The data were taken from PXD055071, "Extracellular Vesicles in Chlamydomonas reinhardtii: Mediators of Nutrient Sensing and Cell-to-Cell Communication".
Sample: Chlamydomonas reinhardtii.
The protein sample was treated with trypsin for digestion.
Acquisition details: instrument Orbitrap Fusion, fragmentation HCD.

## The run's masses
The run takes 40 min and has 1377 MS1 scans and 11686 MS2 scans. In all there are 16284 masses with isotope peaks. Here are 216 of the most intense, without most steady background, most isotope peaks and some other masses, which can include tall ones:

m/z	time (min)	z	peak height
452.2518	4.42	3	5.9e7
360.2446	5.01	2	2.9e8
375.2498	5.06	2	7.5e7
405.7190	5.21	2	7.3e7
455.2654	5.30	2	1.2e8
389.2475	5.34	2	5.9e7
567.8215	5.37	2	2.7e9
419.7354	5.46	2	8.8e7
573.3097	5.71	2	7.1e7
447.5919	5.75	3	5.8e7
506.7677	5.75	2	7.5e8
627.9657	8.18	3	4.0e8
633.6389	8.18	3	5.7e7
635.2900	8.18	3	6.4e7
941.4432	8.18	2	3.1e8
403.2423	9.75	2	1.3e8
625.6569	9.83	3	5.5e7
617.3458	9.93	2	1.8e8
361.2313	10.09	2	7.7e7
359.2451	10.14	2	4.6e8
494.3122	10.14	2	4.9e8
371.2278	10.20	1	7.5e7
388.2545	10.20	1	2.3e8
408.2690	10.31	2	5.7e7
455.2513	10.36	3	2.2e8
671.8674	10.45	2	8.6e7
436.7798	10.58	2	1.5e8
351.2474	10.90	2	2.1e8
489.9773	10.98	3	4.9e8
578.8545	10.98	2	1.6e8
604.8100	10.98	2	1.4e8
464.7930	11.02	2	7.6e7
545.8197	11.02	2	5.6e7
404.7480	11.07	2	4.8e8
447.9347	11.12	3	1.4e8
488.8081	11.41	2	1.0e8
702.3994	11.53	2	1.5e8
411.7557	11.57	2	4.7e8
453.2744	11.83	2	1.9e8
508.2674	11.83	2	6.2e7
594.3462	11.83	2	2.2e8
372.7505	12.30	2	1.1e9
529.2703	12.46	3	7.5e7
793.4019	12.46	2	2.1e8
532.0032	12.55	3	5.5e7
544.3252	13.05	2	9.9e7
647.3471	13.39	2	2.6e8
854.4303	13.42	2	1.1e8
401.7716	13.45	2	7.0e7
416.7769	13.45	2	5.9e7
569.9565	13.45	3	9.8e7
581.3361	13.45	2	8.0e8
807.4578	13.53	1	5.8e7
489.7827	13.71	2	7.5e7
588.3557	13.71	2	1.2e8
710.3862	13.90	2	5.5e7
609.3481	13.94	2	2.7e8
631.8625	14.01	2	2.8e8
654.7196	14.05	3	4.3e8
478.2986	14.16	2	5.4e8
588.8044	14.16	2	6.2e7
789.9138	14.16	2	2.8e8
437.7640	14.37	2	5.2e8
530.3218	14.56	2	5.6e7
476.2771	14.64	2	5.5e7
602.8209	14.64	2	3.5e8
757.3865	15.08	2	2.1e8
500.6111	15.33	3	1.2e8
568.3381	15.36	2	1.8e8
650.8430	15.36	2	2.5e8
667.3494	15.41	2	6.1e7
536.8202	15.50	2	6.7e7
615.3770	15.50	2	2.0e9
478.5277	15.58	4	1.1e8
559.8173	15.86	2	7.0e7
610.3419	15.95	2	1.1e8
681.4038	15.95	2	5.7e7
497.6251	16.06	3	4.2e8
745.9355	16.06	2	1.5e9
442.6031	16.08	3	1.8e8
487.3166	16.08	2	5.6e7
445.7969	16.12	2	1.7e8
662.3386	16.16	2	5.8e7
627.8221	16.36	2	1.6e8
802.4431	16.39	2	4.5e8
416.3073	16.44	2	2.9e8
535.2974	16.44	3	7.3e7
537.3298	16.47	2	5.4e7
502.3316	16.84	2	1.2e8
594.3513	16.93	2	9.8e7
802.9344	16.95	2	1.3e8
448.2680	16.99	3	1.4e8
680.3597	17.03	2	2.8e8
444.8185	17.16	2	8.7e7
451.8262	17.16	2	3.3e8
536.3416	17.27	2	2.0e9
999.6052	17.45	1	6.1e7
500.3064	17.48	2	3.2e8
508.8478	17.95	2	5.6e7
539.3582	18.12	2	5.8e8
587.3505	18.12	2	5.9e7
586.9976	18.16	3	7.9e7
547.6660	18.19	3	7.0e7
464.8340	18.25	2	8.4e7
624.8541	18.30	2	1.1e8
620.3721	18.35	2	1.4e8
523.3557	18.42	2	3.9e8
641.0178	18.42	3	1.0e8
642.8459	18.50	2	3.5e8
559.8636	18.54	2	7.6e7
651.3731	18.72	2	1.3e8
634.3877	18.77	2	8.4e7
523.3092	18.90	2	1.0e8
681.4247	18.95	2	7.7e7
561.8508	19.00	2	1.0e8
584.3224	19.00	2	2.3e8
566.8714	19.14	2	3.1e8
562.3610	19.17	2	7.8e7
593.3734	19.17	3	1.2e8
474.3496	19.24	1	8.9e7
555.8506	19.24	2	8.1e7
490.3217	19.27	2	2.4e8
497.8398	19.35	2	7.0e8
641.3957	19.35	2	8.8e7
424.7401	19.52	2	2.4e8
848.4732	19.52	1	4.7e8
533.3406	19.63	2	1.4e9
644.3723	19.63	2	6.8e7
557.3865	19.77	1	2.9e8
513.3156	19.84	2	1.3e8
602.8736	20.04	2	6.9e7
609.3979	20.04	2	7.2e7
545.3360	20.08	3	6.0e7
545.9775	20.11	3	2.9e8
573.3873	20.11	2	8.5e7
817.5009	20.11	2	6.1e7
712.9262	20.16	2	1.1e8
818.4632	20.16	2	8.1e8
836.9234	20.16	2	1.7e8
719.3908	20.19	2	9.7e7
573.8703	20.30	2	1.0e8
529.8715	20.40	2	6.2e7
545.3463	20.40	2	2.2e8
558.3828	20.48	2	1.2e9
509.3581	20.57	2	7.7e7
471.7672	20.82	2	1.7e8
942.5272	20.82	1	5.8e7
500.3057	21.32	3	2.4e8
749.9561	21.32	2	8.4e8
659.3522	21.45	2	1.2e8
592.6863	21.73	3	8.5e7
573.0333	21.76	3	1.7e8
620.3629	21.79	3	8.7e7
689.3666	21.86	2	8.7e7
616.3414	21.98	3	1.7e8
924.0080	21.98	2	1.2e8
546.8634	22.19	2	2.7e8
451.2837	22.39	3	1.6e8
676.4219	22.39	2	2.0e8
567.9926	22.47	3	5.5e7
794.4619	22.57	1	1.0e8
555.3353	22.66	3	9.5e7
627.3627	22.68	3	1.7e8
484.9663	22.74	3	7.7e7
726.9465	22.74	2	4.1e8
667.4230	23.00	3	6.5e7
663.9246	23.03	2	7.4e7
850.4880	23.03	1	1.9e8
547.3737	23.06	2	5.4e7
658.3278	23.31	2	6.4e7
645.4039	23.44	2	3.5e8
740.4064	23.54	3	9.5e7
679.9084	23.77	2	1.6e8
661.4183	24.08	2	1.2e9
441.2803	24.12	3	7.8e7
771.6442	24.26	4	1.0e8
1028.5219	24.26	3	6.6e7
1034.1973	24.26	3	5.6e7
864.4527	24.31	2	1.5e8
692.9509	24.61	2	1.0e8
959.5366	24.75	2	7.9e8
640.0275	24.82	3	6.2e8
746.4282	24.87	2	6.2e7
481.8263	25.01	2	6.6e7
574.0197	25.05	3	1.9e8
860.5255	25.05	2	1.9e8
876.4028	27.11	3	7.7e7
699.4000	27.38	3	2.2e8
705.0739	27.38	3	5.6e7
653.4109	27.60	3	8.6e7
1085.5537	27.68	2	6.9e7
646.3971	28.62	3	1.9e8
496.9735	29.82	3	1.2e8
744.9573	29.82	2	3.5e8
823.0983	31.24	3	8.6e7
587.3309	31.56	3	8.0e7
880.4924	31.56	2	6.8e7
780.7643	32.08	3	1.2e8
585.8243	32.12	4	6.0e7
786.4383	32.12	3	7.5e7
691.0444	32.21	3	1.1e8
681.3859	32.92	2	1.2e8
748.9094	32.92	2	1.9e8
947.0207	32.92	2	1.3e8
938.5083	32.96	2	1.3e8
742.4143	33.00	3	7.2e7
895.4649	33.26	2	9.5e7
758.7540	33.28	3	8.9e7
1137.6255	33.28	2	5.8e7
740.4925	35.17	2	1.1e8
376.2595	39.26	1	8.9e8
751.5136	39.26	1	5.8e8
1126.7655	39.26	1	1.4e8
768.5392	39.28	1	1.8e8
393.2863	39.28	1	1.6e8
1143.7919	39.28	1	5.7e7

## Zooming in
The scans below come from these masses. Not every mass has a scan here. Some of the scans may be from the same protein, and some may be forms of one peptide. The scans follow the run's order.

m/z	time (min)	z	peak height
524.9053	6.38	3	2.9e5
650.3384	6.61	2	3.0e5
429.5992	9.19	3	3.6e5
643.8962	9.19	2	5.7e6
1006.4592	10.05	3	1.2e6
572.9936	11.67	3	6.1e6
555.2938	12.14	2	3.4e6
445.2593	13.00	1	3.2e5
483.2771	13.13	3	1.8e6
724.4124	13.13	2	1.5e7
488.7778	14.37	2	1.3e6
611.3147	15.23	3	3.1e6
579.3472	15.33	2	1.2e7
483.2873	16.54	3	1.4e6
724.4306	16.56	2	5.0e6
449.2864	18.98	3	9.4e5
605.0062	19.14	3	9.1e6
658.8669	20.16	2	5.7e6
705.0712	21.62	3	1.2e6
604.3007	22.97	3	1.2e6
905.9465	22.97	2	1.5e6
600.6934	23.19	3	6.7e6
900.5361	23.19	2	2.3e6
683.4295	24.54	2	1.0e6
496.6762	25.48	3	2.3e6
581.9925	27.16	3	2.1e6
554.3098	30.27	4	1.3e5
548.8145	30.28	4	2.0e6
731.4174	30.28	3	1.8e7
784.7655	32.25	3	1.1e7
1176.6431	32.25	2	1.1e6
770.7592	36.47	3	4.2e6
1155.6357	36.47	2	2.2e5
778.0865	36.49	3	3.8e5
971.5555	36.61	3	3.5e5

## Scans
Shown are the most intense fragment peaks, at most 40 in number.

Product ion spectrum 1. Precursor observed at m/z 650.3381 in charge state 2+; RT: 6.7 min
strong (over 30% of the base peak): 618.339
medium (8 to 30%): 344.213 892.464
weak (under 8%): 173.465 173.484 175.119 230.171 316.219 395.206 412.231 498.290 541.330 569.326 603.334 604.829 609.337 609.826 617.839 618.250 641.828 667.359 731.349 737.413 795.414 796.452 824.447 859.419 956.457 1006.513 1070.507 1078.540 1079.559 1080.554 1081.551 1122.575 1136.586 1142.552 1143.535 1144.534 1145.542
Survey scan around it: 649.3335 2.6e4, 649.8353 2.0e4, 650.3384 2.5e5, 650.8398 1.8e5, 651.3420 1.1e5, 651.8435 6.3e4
Peak identities:
618.339 → parent-64(2+)
892.464 → y(10)-64
344.213 → b(1)
230.171 → whole tag
956.457 → y(10)
824.447 → b(7)
316.219 → a(1)
569.326 → b(4)
175.119 → y(1)
641.828 → parent-17(2+)
731.349 → y(7)
795.414 → y(9)-64
498.290 → b(3)
541.330 → a(4)
737.413 → b(6)
796.452 → a(7)
412.231 → y(4)-64
859.419 → y(9)
Call: (tmt)-NPGAPASPGM(ox)R (prob. 95%)

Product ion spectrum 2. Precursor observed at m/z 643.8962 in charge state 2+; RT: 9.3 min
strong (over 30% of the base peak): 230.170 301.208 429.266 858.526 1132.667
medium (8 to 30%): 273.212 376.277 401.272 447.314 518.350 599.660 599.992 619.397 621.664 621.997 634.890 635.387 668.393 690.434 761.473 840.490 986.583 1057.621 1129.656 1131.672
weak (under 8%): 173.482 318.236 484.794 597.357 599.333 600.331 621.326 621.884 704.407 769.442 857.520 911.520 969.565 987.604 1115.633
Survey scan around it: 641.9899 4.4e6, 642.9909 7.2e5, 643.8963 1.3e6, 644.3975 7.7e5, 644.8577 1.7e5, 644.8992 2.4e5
Peak identities:
858.526 → y(7)
429.266 → b(2)
230.170 → whole tag
301.208 → b(1)
635.387 → parent-17(2+)
376.277 → y(1)
986.583 → y(8)
690.434 → y(5)
619.397 → y(4)
518.350 → y(3)
447.314 → y(2)
401.272 → a(2)
668.393 → b(5)
273.212 → a(1)
761.473 → y(6)
634.890 → parent-18(2+)
597.357 → b(4)
911.520 → b(8)
769.442 → b(6)
969.565 → y(8)-17
484.794 → y(8)-18(2+)
Call: (tmt)-AQPAATAAK(tmt) (prob. 99%)

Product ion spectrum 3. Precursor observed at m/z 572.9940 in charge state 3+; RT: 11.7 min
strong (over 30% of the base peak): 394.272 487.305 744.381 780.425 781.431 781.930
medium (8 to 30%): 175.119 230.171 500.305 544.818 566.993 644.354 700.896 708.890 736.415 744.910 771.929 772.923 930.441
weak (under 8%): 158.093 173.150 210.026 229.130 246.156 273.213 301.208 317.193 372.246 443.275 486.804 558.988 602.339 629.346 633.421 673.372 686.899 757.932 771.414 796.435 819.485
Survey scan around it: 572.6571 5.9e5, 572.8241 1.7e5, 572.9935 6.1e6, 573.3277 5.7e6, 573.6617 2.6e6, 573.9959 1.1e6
Peak identities:
487.305 → y(7)(2+)
744.381 → b(5)
394.272 → y(5)(2+)
175.119 → y(1)
644.354 → b(8)(2+)
771.929 → b(11)(2+)
230.171 → whole tag
736.415 → b(10)(2+)
930.441 → b(7)
700.896 → b(9)(2+)
708.890 → y(11)(2+)
566.993 → parent-18(3+)
544.818 → y(8)(2+)
500.305 → b(3)
629.346 → b(4)
301.208 → b(1)
673.372 → y(10)(2+)
372.246 → b(2)
273.213 → a(1)
229.130 → y(2)-17
158.093 → y(1)-17
246.156 → y(2)
443.275 → y(6)-17(2+)
317.193 → y(3)
Call: (tmt)-AAQEDADK(tmt)LAAR (prob. 99%)

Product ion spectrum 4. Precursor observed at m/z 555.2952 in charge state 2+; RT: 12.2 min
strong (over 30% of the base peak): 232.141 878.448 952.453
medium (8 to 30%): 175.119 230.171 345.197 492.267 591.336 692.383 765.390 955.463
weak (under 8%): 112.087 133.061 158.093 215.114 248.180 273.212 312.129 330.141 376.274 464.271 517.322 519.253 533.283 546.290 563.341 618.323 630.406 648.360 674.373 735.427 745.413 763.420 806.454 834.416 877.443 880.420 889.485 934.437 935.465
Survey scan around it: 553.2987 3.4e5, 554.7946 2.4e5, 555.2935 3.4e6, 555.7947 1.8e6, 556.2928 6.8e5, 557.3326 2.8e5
Peak identities:
232.141 → y(2)
878.448 → b(6)
591.336 → b(3)
765.390 → y(7)
492.267 → b(2)
345.197 → b(1)
692.383 → b(4)
230.171 → whole tag
175.119 → y(1)
763.420 → b(5)
158.093 → y(1)-17
546.290 → parent-18(2+)
215.114 → y(2)-17
935.465 → b(7)
563.341 → a(3)
618.323 → y(6)
674.373 → b(4)-18
464.271 → a(2)
519.253 → y(5)
330.141 → y(3)-17
745.413 → b(5)-18
112.087 → Imm-R-17
735.427 → a(5)
Call: (tmt)-DFVTADGR (prob. 99%)

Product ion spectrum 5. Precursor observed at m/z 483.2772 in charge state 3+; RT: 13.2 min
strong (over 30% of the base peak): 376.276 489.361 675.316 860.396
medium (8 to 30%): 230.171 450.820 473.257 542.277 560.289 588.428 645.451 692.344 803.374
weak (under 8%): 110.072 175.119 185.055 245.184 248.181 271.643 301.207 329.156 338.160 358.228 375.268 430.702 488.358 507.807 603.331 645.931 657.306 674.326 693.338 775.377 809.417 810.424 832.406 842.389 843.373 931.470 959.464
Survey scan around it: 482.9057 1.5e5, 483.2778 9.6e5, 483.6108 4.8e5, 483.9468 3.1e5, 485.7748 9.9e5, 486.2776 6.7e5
Peak identities:
489.361 → y(2)
376.276 → y(1)
860.396 → b(7)
675.316 → b(5)
645.451 → y(4)
473.257 → b(3)
560.289 → b(4)
803.374 → b(6)
230.171 → whole tag
542.277 → b(4)-18
588.428 → y(3)
843.373 → b(7)-17
959.464 → b(8)
358.228 → b(2)
657.306 → b(5)-18
775.377 → a(6)
301.207 → b(1)
842.389 → b(7)-18
832.406 → a(7)
931.470 → a(8)
245.184 → y(2)(2+)
Call: (tmt)-AGDSDQGVLK(tmt) (prob. 99%)

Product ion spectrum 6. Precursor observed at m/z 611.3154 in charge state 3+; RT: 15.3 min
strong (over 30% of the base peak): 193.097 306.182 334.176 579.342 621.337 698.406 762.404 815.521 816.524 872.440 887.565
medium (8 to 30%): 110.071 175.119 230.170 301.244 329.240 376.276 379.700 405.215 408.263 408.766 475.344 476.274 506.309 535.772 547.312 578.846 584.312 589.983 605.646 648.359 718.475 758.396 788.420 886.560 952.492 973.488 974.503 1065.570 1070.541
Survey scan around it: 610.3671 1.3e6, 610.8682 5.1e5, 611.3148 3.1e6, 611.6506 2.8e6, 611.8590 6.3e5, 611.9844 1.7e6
Peak identities:
762.404 → b(5)
872.440 → y(7)
698.406 → b(5)-64
621.337 → y(5)
758.396 → y(6)
506.309 → y(4)
589.983 → parent-64(3+)
535.772 → y(9)(2+)
1070.541 → y(9)
973.488 → y(8)
379.700 → y(6)(2+)
301.244 → a(1)
230.170 → whole tag
648.359 → b(4)
175.119 → y(1)
547.312 → b(3)
605.646 → parent-17(3+)
476.274 → b(2)
110.071 → Imm-H
329.240 → b(1)
Call: (tmt)-VM(ox)ATNPTNHDALFR (prob. 99%)

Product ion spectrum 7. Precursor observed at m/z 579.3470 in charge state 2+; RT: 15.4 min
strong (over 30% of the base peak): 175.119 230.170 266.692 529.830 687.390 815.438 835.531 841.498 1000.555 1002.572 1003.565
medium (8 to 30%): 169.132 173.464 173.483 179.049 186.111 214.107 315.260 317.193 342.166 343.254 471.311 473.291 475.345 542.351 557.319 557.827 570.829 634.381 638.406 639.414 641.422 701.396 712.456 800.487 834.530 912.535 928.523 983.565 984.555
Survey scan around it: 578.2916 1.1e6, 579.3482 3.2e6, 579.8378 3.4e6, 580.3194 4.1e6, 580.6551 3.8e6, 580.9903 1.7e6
Peak identities:
175.119 → y(1)
230.170 → whole tag
815.438 → y(8)
841.498 → b(6)
712.456 → b(5)
343.254 → b(1)
641.422 → b(4)
983.565 → b(8)
542.351 → b(3)
317.193 → y(3)
912.535 → b(7)
315.260 → a(1)
471.311 → b(2)
570.829 → parent-17(2+)
Call: (tmt)-IQAVAEAAR (prob. 99%)

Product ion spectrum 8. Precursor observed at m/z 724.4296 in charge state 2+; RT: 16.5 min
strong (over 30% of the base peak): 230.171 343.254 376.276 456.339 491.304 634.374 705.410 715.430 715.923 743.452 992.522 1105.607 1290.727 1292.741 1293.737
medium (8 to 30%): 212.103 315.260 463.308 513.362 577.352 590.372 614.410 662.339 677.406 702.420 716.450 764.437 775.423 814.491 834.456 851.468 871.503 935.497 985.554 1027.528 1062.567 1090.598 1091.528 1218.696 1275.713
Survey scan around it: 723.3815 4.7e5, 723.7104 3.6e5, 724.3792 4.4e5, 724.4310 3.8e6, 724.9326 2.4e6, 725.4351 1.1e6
Peak identities:
230.171 → whole tag
1105.607 → y(9)
992.522 → y(8)
343.254 → b(1)
456.339 → b(2)
715.923 → parent-17(2+)
715.430 → parent-18(2+)
376.276 → y(1)
705.410 → y(5)
743.452 → b(5)
634.374 → y(4)
315.260 → a(1)
834.456 → y(6)
814.491 → b(6)
935.497 → y(7)
463.308 → y(2)
513.362 → b(3)
614.410 → b(4)
985.554 → b(8)
577.352 → y(3)
871.503 → b(7)
Call: (tmt)-LLGTEAGNSK(tmt) (prob. 99%)

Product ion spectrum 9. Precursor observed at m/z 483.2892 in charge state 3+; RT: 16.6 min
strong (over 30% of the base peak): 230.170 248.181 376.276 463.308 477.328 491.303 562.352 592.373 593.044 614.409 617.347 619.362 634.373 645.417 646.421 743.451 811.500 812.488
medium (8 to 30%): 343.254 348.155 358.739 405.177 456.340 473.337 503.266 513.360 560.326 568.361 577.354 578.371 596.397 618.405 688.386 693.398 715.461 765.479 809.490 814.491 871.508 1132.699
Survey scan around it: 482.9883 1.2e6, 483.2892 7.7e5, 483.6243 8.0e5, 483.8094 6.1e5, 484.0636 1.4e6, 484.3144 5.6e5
Same neutral mass as scan 8, at another charge and at about the same time. Shared peaks include scan 8's b(4), b(5), b(6), b(7), y(1), y(2), y(3) and y(4).
Peak identities:
376.276 → y(1)
743.451 → b(5)
230.170 → whole tag
463.308 → y(2)
634.373 → y(4)
617.347 → y(4)-17
614.409 → b(4)
596.397 → b(4)-18
513.360 → b(3)
577.354 → y(3)
456.340 → b(2)
871.508 → b(7)
343.254 → b(1)
715.461 → a(5)
814.491 → b(6)
560.326 → y(3)-17
688.386 → y(5)-17
Call: (tmt)-LLGTEAGNSK(tmt) (prob. 99%)

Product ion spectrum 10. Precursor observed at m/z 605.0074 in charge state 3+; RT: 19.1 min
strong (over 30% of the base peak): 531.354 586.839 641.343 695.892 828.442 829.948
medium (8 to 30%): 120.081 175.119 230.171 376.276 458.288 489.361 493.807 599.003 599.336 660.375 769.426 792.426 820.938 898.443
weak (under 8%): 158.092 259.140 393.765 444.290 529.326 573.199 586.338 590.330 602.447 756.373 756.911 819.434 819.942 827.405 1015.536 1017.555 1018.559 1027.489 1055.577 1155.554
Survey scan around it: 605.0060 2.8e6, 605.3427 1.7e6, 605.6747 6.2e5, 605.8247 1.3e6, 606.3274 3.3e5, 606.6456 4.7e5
Peak identities:
586.839 → b(7)(2+)
695.892 → b(9)(2+)
641.343 → y(5)
660.375 → b(8)(2+)
458.288 → b(4)(2+)
175.119 → y(1)
230.171 → whole tag
599.336 → parent-17(3+)
769.426 → b(10)(2+)
898.443 → y(8)
120.081 → Imm-F
599.003 → parent-18(3+)
493.807 → b(5)(2+)
756.911 → y(11)(2+)
827.405 → y(7)
756.373 → y(6)
819.942 → b(11)(2+)
529.326 → b(6)(2+)
259.140 → y(2)-17
393.765 → b(3)(2+)
1027.489 → y(9)
1155.554 → y(10)
158.092 → y(1)-17
Call: (tmt)-AK(tmt)QEAADFAFTR (prob. 99%)

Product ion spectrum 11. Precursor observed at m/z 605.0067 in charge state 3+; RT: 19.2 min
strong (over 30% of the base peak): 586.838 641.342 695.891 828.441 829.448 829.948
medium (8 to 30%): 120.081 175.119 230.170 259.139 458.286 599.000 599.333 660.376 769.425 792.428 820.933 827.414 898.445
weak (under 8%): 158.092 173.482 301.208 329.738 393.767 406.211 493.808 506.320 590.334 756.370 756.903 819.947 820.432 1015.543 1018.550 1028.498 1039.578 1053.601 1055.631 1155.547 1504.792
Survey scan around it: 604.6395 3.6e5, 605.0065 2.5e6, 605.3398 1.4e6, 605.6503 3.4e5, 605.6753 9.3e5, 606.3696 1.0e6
The same precursor as scan 10 and at about the same time. Shared peaks include that scan's b(11)(2+), y(1), y(5), y(6), y(7), y(8), y(10) and y(11)(2+).
Peak identities:
586.838 → b(7)(2+)
641.342 → y(5)
695.891 → b(9)(2+)
660.376 → b(8)(2+)
458.286 → b(4)(2+)
175.119 → y(1)
230.170 → whole tag
898.445 → y(8)
120.081 → Imm-F
599.333 → parent-17(3+)
769.425 → b(10)(2+)
259.139 → y(2)-17
599.000 → parent-18(3+)
827.414 → y(7)
493.808 → b(5)(2+)
819.947 → b(11)(2+)
1155.547 → y(10)
301.208 → b(1)
756.903 → y(11)(2+)
393.767 → b(3)(2+)
756.370 → y(6)
329.738 → b(2)(2+)
158.092 → y(1)-17
406.211 → y(3)-17
Call: (tmt)-AK(tmt)QEAADFAFTR (prob. 99%)

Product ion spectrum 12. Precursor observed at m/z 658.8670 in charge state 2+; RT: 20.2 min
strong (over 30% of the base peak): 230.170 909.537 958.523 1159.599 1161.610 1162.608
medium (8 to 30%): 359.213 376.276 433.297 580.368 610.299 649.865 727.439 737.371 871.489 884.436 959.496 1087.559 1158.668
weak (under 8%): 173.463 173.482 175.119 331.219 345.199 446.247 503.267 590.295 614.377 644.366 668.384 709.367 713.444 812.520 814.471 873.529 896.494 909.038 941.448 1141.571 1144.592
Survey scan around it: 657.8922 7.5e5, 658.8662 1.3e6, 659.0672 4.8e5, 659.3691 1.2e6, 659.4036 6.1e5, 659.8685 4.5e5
Peak identities:
230.170 → whole tag
958.523 → y(7)
649.865 → parent-18(2+)
376.276 → y(1)
359.213 → b(1)
737.371 → b(5)
433.297 → y(2)
580.368 → y(3)
884.436 → b(6)
727.439 → y(4)
871.489 → y(6)
814.471 → y(5)
590.295 → b(4)
941.448 → b(7)
446.247 → b(2)
331.219 → a(1)
503.267 → b(3)
Call: (tmt)-ESGSFFGK(tmt) (prob. 99%)

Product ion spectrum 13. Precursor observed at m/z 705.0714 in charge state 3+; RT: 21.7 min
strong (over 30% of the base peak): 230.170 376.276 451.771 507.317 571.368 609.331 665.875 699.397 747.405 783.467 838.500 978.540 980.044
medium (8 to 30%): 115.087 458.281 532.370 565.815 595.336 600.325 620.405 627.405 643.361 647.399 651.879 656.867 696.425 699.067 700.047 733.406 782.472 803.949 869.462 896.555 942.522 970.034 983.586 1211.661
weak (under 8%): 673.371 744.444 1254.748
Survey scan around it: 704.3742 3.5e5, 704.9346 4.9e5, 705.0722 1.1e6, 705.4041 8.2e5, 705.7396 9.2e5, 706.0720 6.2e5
Peak identities:
783.467 → y(4)
609.331 → b(7)(2+)
747.405 → b(9)(2+)
699.397 → parent-17(3+)
665.875 → b(8)(2+)
230.170 → whole tag
451.771 → b(4)(2+)
376.276 → y(1)
507.317 → y(2)
620.405 → y(3)
803.949 → b(10)(2+)
565.815 → b(6)(2+)
699.067 → parent-18(3+)
896.555 → y(5)
656.867 → b(8)-18(2+)
1211.661 → y(8)
983.586 → y(6)
600.325 → b(7)-18(2+)
869.462 → b(11)(2+)
Call: (tmt)-AEK(tmt)DNNSIYLMK(tmt) (prob. 99%)

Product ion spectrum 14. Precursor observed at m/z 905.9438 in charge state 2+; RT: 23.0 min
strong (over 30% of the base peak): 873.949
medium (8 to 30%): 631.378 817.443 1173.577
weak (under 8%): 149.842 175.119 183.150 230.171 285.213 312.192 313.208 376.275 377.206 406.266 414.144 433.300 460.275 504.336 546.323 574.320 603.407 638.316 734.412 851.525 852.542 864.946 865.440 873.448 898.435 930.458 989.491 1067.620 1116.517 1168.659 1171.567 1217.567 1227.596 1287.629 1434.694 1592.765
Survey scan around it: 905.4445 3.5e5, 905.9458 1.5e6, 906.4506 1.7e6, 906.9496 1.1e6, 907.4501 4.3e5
Peak identities:
873.949 → parent-64(2+)
631.378 → y(5)
1173.577 → y(11)
817.443 → y(7)
574.320 → b(3)-64
230.171 → whole tag
1116.517 → b(9)-64
930.458 → b(7)-64
175.119 → y(1)
638.316 → b(3)
1434.694 → y(13)
1287.629 → y(12)
377.206 → b(1)
989.491 → y(9)
460.275 → b(2)-64
1217.567 → b(10)-64
Call: (tmt)-M(ox)FNPSGDADTILER (prob. 99%)

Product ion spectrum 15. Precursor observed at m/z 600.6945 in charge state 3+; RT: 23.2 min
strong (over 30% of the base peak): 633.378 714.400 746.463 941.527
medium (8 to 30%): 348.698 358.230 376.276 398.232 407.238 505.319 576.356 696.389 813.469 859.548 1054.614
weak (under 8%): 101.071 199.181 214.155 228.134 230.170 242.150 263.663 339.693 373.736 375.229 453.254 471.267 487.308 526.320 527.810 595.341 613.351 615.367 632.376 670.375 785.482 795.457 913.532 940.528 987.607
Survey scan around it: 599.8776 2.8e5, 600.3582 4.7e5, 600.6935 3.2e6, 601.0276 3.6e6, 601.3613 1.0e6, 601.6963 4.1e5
Peak identities:
633.378 → y(4)
941.527 → b(7)
746.463 → y(5)
714.400 → b(5)
813.469 → b(6)
505.319 → y(2)
696.389 → b(5)-18
576.356 → y(3)
376.276 → y(1)
1054.614 → b(8)
859.548 → y(6)
358.230 → b(1)
526.320 → b(3)
613.351 → b(4)
230.170 → whole tag
228.134 → VQ internal
595.341 → b(4)-18
795.457 → b(6)-18
987.607 → y(7)
913.532 → a(7)
242.150 → QI internal
214.155 → QI-28 internal
615.367 → y(4)-18
373.736 → y(5)(2+)
487.308 → y(2)-18
101.071 → Imm-Q
Call: (tmt)-QPASTVQILGAEK(tmt) (prob. 99%)

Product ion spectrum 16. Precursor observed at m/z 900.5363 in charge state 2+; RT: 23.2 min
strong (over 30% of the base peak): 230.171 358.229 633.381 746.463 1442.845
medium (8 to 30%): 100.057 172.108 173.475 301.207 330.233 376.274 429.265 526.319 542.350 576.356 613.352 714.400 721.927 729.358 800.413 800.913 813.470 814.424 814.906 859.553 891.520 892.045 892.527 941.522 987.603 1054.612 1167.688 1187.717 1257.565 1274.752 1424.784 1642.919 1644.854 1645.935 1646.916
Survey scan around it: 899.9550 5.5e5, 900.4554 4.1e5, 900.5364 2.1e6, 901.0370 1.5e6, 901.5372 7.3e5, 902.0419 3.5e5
Same neutral mass as scan 15, at another charge and at about the same time. The peaks in common include scan 15's b(7), b(8), y(1), y(3), y(4), y(5), y(6) and y(7).
Peak identities:
1442.845 → y(12)
358.229 → b(1)
230.171 → whole tag
633.381 → y(4)
746.463 → y(5)
330.233 → a(1)
376.274 → y(1)
987.603 → y(7)
941.522 → b(7)
859.553 → y(6)
1054.612 → b(8)
1167.688 → b(9)
813.470 → b(6)
1187.717 → y(9)
526.319 → b(3)
891.520 → parent-18(2+)
714.400 → b(5)
1424.784 → b(12)
576.356 → y(3)
613.352 → b(4)
721.927 → y(12)(2+)
1274.752 → y(10)
Call: (tmt)-QPASTVQILGAEK(tmt) (prob. 99%)

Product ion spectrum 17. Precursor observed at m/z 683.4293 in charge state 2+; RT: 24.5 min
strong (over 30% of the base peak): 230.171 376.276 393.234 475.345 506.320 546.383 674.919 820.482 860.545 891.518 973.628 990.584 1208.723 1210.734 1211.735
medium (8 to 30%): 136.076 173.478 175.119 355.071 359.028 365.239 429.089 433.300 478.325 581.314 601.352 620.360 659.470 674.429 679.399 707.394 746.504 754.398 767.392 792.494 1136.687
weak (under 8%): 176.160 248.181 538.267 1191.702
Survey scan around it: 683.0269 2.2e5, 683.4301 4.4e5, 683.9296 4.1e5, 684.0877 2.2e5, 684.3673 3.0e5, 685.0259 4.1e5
Peak identities:
230.171 → whole tag
376.276 → y(1)
393.234 → b(1)
860.545 → y(6)
891.518 → b(6)
973.628 → y(7)
546.383 → y(3)
674.919 → parent-17(2+)
475.345 → y(2)
506.320 → b(2)
990.584 → b(7)
820.482 → b(5)
746.504 → y(5)
707.394 → b(4)
620.360 → b(3)
659.470 → y(4)
365.239 → a(1)
674.429 → parent-18(2+)
478.325 → a(2)
136.076 → Imm-Y
679.399 → a(4)
Call: (tmt)-YLNSLAVK(tmt) (prob. 99%)

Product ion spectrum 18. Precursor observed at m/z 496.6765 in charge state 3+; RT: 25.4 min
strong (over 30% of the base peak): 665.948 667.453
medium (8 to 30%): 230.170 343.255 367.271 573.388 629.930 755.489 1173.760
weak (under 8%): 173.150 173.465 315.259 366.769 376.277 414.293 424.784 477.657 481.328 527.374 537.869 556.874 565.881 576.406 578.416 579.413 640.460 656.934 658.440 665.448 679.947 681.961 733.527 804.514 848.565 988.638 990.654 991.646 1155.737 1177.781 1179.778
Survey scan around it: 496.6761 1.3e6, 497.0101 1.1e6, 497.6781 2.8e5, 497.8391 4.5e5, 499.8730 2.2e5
Peak identities:
367.271 → y(2)(2+)
573.388 → y(6)(2+)
230.170 → whole tag
755.489 → b(5)
343.255 → b(1)
537.869 → y(5)(2+)
376.277 → y(1)
527.374 → b(3)
414.293 → b(2)
315.259 → a(1)
640.460 → b(4)
481.328 → y(4)(2+)
424.784 → y(3)(2+)
848.565 → y(3)
556.874 → b(6)(2+)
Call: (tmt)-LALLDK(tmt)K(tmt) (prob. 99%)

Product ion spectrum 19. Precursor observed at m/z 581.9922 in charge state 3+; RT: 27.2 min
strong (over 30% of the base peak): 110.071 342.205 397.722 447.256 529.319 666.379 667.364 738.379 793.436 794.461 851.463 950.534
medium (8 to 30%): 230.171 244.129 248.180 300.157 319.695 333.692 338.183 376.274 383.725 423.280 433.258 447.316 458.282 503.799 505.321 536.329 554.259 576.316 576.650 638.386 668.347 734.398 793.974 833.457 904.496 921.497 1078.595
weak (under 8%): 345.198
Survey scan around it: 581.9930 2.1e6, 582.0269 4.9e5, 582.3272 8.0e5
Peak identities:
397.722 → b(5)(2+)
851.463 → y(7)
529.319 → b(3)
738.379 → y(6)
666.379 → b(4)
950.534 → y(8)
447.256 → b(6)(2+)
110.071 → Imm-H
333.692 → b(4)(2+)
338.183 → y(2)
576.650 → parent-17(3+) iso1
458.282 → b(2)
554.259 → y(4)
833.457 → y(7)-18
1078.595 → y(9)
638.386 → a(4)
230.171 → whole tag
503.799 → b(7)(2+)
576.316 → parent-17(3+)
345.198 → b(1)
Call: (tmt)-DLAHQVIALSEYR (prob. 99%)

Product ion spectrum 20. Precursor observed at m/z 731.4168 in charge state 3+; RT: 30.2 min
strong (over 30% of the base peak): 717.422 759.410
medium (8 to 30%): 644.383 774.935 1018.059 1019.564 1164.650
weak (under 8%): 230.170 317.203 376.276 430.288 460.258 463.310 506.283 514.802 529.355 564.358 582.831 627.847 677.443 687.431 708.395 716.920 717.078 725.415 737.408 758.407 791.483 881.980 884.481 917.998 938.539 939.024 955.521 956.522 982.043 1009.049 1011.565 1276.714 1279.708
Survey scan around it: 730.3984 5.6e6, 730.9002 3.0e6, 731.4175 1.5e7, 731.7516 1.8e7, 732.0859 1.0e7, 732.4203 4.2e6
Peak identities:
717.422 → y(10)(2+)
759.410 → b(5)
774.935 → y(11)(2+)
644.383 → b(4)
1164.650 → y(8)
230.170 → whole tag
1011.565 → b(7)-17
564.358 → y(3)
514.802 → b(7)(2+)
758.407 → b(11)(2+)
725.415 → parent-18(3+)
317.203 → b(1)
881.980 → y(13)(2+)
430.288 → b(2)
791.483 → y(5)
463.310 → y(2)
627.847 → b(9)(2+)
677.443 → y(4)
582.831 → y(8)(2+)
529.355 → b(3)
506.283 → b(7)-17(2+)
376.276 → y(1)
Call: (tmt)-SIVDDLRPEFNITSK(tmt) (prob. 99%)

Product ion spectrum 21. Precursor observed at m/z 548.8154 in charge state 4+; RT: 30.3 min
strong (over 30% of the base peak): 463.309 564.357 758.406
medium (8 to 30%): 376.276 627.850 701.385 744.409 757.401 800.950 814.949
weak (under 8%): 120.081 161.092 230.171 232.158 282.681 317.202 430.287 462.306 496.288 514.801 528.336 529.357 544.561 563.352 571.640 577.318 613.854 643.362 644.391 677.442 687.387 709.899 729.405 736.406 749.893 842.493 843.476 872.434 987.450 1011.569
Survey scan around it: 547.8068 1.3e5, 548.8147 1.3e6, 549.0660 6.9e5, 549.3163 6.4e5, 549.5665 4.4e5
Same neutral mass as scan 20, at another charge and at about the same time. Recurring here: that scan's b(3), b(7)(2+), b(9)(2+), b(11)(2+), y(1), y(2), y(3) and y(4).
Peak identities:
758.406 → b(11)(2+)
463.309 → y(2)
564.357 → y(3)
701.385 → b(10)(2+)
627.850 → b(9)(2+)
376.276 → y(1)
814.949 → b(12)(2+)
430.287 → b(2)
120.081 → Imm-F
514.801 → b(7)(2+)
230.171 → whole tag
529.357 → b(3)
749.893 → b(11)-17(2+)
282.681 → y(3)(2+)
677.442 → y(4)
1011.569 → b(7)-17
544.561 → parent-17(4+)
496.288 → LRPE internal
317.202 → b(1)
232.158 → y(2)(2+)
Call: (tmt)-SIVDDLRPEFNITSK(tmt) (prob. 99%)

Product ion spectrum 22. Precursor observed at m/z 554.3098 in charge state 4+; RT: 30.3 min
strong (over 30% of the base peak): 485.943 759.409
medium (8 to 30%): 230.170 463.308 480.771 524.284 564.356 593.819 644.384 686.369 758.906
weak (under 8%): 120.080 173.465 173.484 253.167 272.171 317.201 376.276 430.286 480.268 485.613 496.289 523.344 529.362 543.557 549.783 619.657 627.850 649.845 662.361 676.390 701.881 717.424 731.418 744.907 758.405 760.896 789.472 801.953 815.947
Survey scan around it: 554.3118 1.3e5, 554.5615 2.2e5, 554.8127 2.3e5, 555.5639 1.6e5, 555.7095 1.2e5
Peak identities: none made
Call: unidentified

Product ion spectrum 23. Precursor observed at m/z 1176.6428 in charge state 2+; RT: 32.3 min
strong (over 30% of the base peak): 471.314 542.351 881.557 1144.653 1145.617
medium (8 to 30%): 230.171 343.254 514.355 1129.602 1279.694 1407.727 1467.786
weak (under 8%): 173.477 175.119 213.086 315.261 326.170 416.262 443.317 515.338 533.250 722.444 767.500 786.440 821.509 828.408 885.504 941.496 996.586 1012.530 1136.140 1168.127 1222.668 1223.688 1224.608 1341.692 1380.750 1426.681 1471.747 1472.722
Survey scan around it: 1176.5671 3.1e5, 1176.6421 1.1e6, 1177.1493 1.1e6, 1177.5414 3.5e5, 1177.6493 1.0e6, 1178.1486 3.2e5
Peak identities:
1144.653 → parent-64(2+)
881.557 → y(9)
542.351 → b(3)
471.314 → b(2)
343.254 → b(1)
1407.727 → b(12)-64
230.171 → whole tag
1279.694 → y(13)
514.355 → a(3)
1467.786 → y(15)
175.119 → y(1)
821.509 → b(6)-64
1380.750 → y(14)
315.261 → a(1)
1222.668 → y(12)
1471.747 → b(12)
996.586 → y(10)
885.504 → b(6)
443.317 → a(2)
1168.127 → parent-17(2+)
941.496 → y(19)(2+)
786.440 → b(5)
416.262 → y(4)
722.444 → b(5)-64
213.086 → DP internal
Call: (tmt)-LQAPM(ox)VSTGPEDPVAVVAGLR (prob. 99%)

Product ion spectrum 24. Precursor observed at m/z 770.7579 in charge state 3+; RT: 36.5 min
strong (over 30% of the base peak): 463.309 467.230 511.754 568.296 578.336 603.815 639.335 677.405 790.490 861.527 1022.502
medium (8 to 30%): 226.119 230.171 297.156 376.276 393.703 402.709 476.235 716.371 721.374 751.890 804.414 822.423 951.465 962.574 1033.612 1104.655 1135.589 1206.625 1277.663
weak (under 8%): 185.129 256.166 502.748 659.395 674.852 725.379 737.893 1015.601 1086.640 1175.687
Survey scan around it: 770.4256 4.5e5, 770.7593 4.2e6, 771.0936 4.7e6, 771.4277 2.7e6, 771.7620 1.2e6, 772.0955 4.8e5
Peak identities:
1022.502 → b(7)
578.336 → y(3)
677.405 → y(4)
790.490 → y(5)
463.309 → y(2)
861.527 → y(6)
962.574 → y(7)
951.465 → b(6)
1135.589 → b(8)
376.276 → y(1)
1206.625 → b(9)
1033.612 → y(8)
822.423 → b(5)
721.374 → b(4)
1104.655 → y(9)
230.171 → whole tag
1277.663 → b(10)
804.414 → b(5)-18
1015.601 → y(8)-18
185.129 → AL internal
1175.687 → y(10)
1086.640 → y(9)-18
256.166 → ALA internal
659.395 → y(4)-18
Call: (tmt)-FENTTEALAAATALVDSK(tmt) (prob. 99%)

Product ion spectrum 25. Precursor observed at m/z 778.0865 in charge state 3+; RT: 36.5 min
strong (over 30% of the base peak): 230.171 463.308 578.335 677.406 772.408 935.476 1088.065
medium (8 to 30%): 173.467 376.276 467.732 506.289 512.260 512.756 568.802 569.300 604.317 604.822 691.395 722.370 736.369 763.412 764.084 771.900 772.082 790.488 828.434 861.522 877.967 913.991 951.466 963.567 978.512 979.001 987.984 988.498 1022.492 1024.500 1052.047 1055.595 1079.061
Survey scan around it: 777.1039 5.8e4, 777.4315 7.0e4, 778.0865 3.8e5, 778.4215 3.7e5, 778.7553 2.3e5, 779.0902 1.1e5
Peak identities: none made
Call: unidentified

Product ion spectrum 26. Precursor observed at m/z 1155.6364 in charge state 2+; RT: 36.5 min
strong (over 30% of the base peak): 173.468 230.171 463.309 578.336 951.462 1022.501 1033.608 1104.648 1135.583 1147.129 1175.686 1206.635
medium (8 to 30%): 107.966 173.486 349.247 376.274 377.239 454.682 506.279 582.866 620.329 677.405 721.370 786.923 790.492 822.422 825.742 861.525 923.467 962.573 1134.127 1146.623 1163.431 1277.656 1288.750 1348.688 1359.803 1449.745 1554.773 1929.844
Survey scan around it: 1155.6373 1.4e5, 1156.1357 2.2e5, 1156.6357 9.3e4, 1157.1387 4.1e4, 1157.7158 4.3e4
Same neutral mass as scan 24, in a different charge state and at about the same time. The peaks in common include that scan's y(3), y(4), y(5), y(6), y(7), y(8), y(9) and y(10).
Peak identities:
463.309 → y(2)
1022.501 → b(7)
1147.129 → parent-17(2+)
1135.583 → b(8)
1206.635 → b(9)
230.171 → whole tag
951.462 → b(6)
1104.648 → y(9)
1175.686 → y(10)
578.336 → y(3)
1033.608 → y(8)
1146.623 → parent-18(2+)
790.492 → y(5)
1277.656 → b(10)
620.329 → b(3)
962.573 → y(7)
1359.803 → y(12)
506.279 → b(2)
677.405 → y(4)
1348.688 → b(11)
376.274 → y(1)
923.467 → a(6)
861.525 → y(6)
377.239 → b(1)
822.422 → b(5)
721.370 → b(4)
349.247 → a(1)
1449.745 → b(12)
Call: (tmt)-FENTTEALAAATALVDSK(tmt) (prob. 99%)

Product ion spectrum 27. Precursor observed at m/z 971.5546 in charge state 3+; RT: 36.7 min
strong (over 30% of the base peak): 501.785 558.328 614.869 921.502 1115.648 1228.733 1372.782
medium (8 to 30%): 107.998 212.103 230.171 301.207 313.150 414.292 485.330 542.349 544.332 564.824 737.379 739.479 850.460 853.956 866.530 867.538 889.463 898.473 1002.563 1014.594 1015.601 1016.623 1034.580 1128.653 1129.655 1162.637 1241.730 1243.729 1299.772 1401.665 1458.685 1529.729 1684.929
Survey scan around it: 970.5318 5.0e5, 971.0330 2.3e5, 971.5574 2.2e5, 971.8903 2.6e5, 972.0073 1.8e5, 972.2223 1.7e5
Peak identities:
301.207 → b(1)
230.171 → whole tag
Call: (tmt)-AGTATTATAAPATAAAVRGRGGK(tmt)PATR as its M+1 isotope (prob. 60%)

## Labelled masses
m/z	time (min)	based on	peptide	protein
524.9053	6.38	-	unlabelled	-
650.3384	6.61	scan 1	(tmt)-NPGAPASPGM(ox)R	Tubby C-terminal domain-containing protein (A8J5Y5)
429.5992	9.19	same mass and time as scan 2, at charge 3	(tmt)-AQPAATAAK(tmt)	BRO1 domain-containing protein (A0A2K3E4X9)
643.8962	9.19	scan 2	(tmt)-AQPAATAAK(tmt)	BRO1 domain-containing protein (A0A2K3E4X9)
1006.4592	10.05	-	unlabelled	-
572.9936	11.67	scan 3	(tmt)-AAQEDADK(tmt)LAAR	BRO1 domain-containing protein (A0A2K3E4X9)
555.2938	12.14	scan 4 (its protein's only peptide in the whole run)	(tmt)-DFVTADGR	Uncharacterized protein (A8J7L6) (rests on one peptide)
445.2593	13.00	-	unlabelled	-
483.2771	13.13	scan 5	(tmt)-AGDSDQGVLK(tmt)	BRO1 domain-containing protein (A0A2K3E4X9)
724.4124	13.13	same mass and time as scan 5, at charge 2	(tmt)-AGDSDQGVLK(tmt)	BRO1 domain-containing protein (A0A2K3E4X9)
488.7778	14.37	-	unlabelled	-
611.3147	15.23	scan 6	(tmt)-VM(ox)ATNPTNHDALFR	BRO1 domain-containing protein (A0A2K3E4X9)
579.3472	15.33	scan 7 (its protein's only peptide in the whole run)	(tmt)-IQAVAEAAR	Large ribosomal subunit protein uL18c (A8HNJ8) (rests on one peptide)
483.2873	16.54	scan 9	(tmt)-LLGTEAGNSK(tmt)	Nop domain-containing protein (A0A2K3DAI9)
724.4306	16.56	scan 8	(tmt)-LLGTEAGNSK(tmt)	Nop domain-containing protein (A0A2K3DAI9)
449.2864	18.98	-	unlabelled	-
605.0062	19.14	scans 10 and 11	(tmt)-AK(tmt)QEAADFAFTR	BRO1 domain-containing protein (A0A2K3E4X9)
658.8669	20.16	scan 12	(tmt)-ESGSFFGK(tmt)	Tubby C-terminal domain-containing protein (A8J5Y5)
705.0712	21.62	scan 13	(tmt)-AEK(tmt)DNNSIYLMK(tmt)	BRO1 domain-containing protein (A0A2K3E4X9)
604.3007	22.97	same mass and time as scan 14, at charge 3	(tmt)-M(ox)FNPSGDADTILER	Tubby C-terminal domain-containing protein (A8J5Y5)
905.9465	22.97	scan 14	(tmt)-M(ox)FNPSGDADTILER	Tubby C-terminal domain-containing protein (A8J5Y5)
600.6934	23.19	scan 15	(tmt)-QPASTVQILGAEK(tmt)	Nop domain-containing protein (A0A2K3DAI9)
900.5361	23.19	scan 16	(tmt)-QPASTVQILGAEK(tmt)	Nop domain-containing protein (A0A2K3DAI9)
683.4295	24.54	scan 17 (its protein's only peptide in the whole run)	(tmt)-YLNSLAVK(tmt)	Uncharacterized protein (A0A2K3DP68) (rests on one peptide)
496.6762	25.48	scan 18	(tmt)-LALLDK(tmt)K(tmt)	Nop domain-containing protein (A0A2K3DAI9)
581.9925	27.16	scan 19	(tmt)-DLAHQVIALSEYR	Nop domain-containing protein (A0A2K3DAI9)
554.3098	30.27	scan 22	unlabelled	-
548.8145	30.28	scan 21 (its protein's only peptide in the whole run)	(tmt)-SIVDDLRPEFNITSK(tmt)	GBLP (rests on one peptide)
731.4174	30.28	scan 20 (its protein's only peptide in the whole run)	(tmt)-SIVDDLRPEFNITSK(tmt)	GBLP (rests on one peptide)
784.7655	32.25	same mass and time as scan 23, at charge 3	(tmt)-LQAPM(ox)VSTGPEDPVAVVAGLR	BRO1 domain-containing protein (A0A2K3E4X9)
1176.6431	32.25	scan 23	(tmt)-LQAPM(ox)VSTGPEDPVAVVAGLR	BRO1 domain-containing protein (A0A2K3E4X9)
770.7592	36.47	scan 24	(tmt)-FENTTEALAAATALVDSK(tmt)	Nop domain-containing protein (A0A2K3DAI9)
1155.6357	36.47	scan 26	(tmt)-FENTTEALAAATALVDSK(tmt)	Nop domain-containing protein (A0A2K3DAI9)
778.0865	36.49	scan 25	unlabelled	-
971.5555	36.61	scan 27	(tmt)-AGTATTATAAPATAAAVRGRGGK(tmt)PATR as its M+1 isotope (uncertain)	-

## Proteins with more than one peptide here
- Scans 1, 12 and 14: 3 peptides of Tubby C-terminal domain-containing protein (CHLRE_12g520650v5, A8J5Y5). These scans cover residues 109-119, 272-279 and 344-357 of its 451 residues.
- Scans 2, 3, 5, 6, 10, 11, 13 and 23: 7 peptides of BRO1 domain-containing protein (CHLRE_01g004350v5, A0A2K3E4X9). These scans cover residues 317-328, 486-494, 510-519, 543-563, 596-609, 694-705 and 720-731 of its 893 residues.
- Scans 8, 9, 15, 16, 18, 19, 24 and 26: 5 peptides of Nop domain-containing protein (CHLRE_10g441400v5, A0A2K3DAI9). These scans cover residues 50-67, 86-92, 255-267, 310-322 and 401-410 of its 508 residues.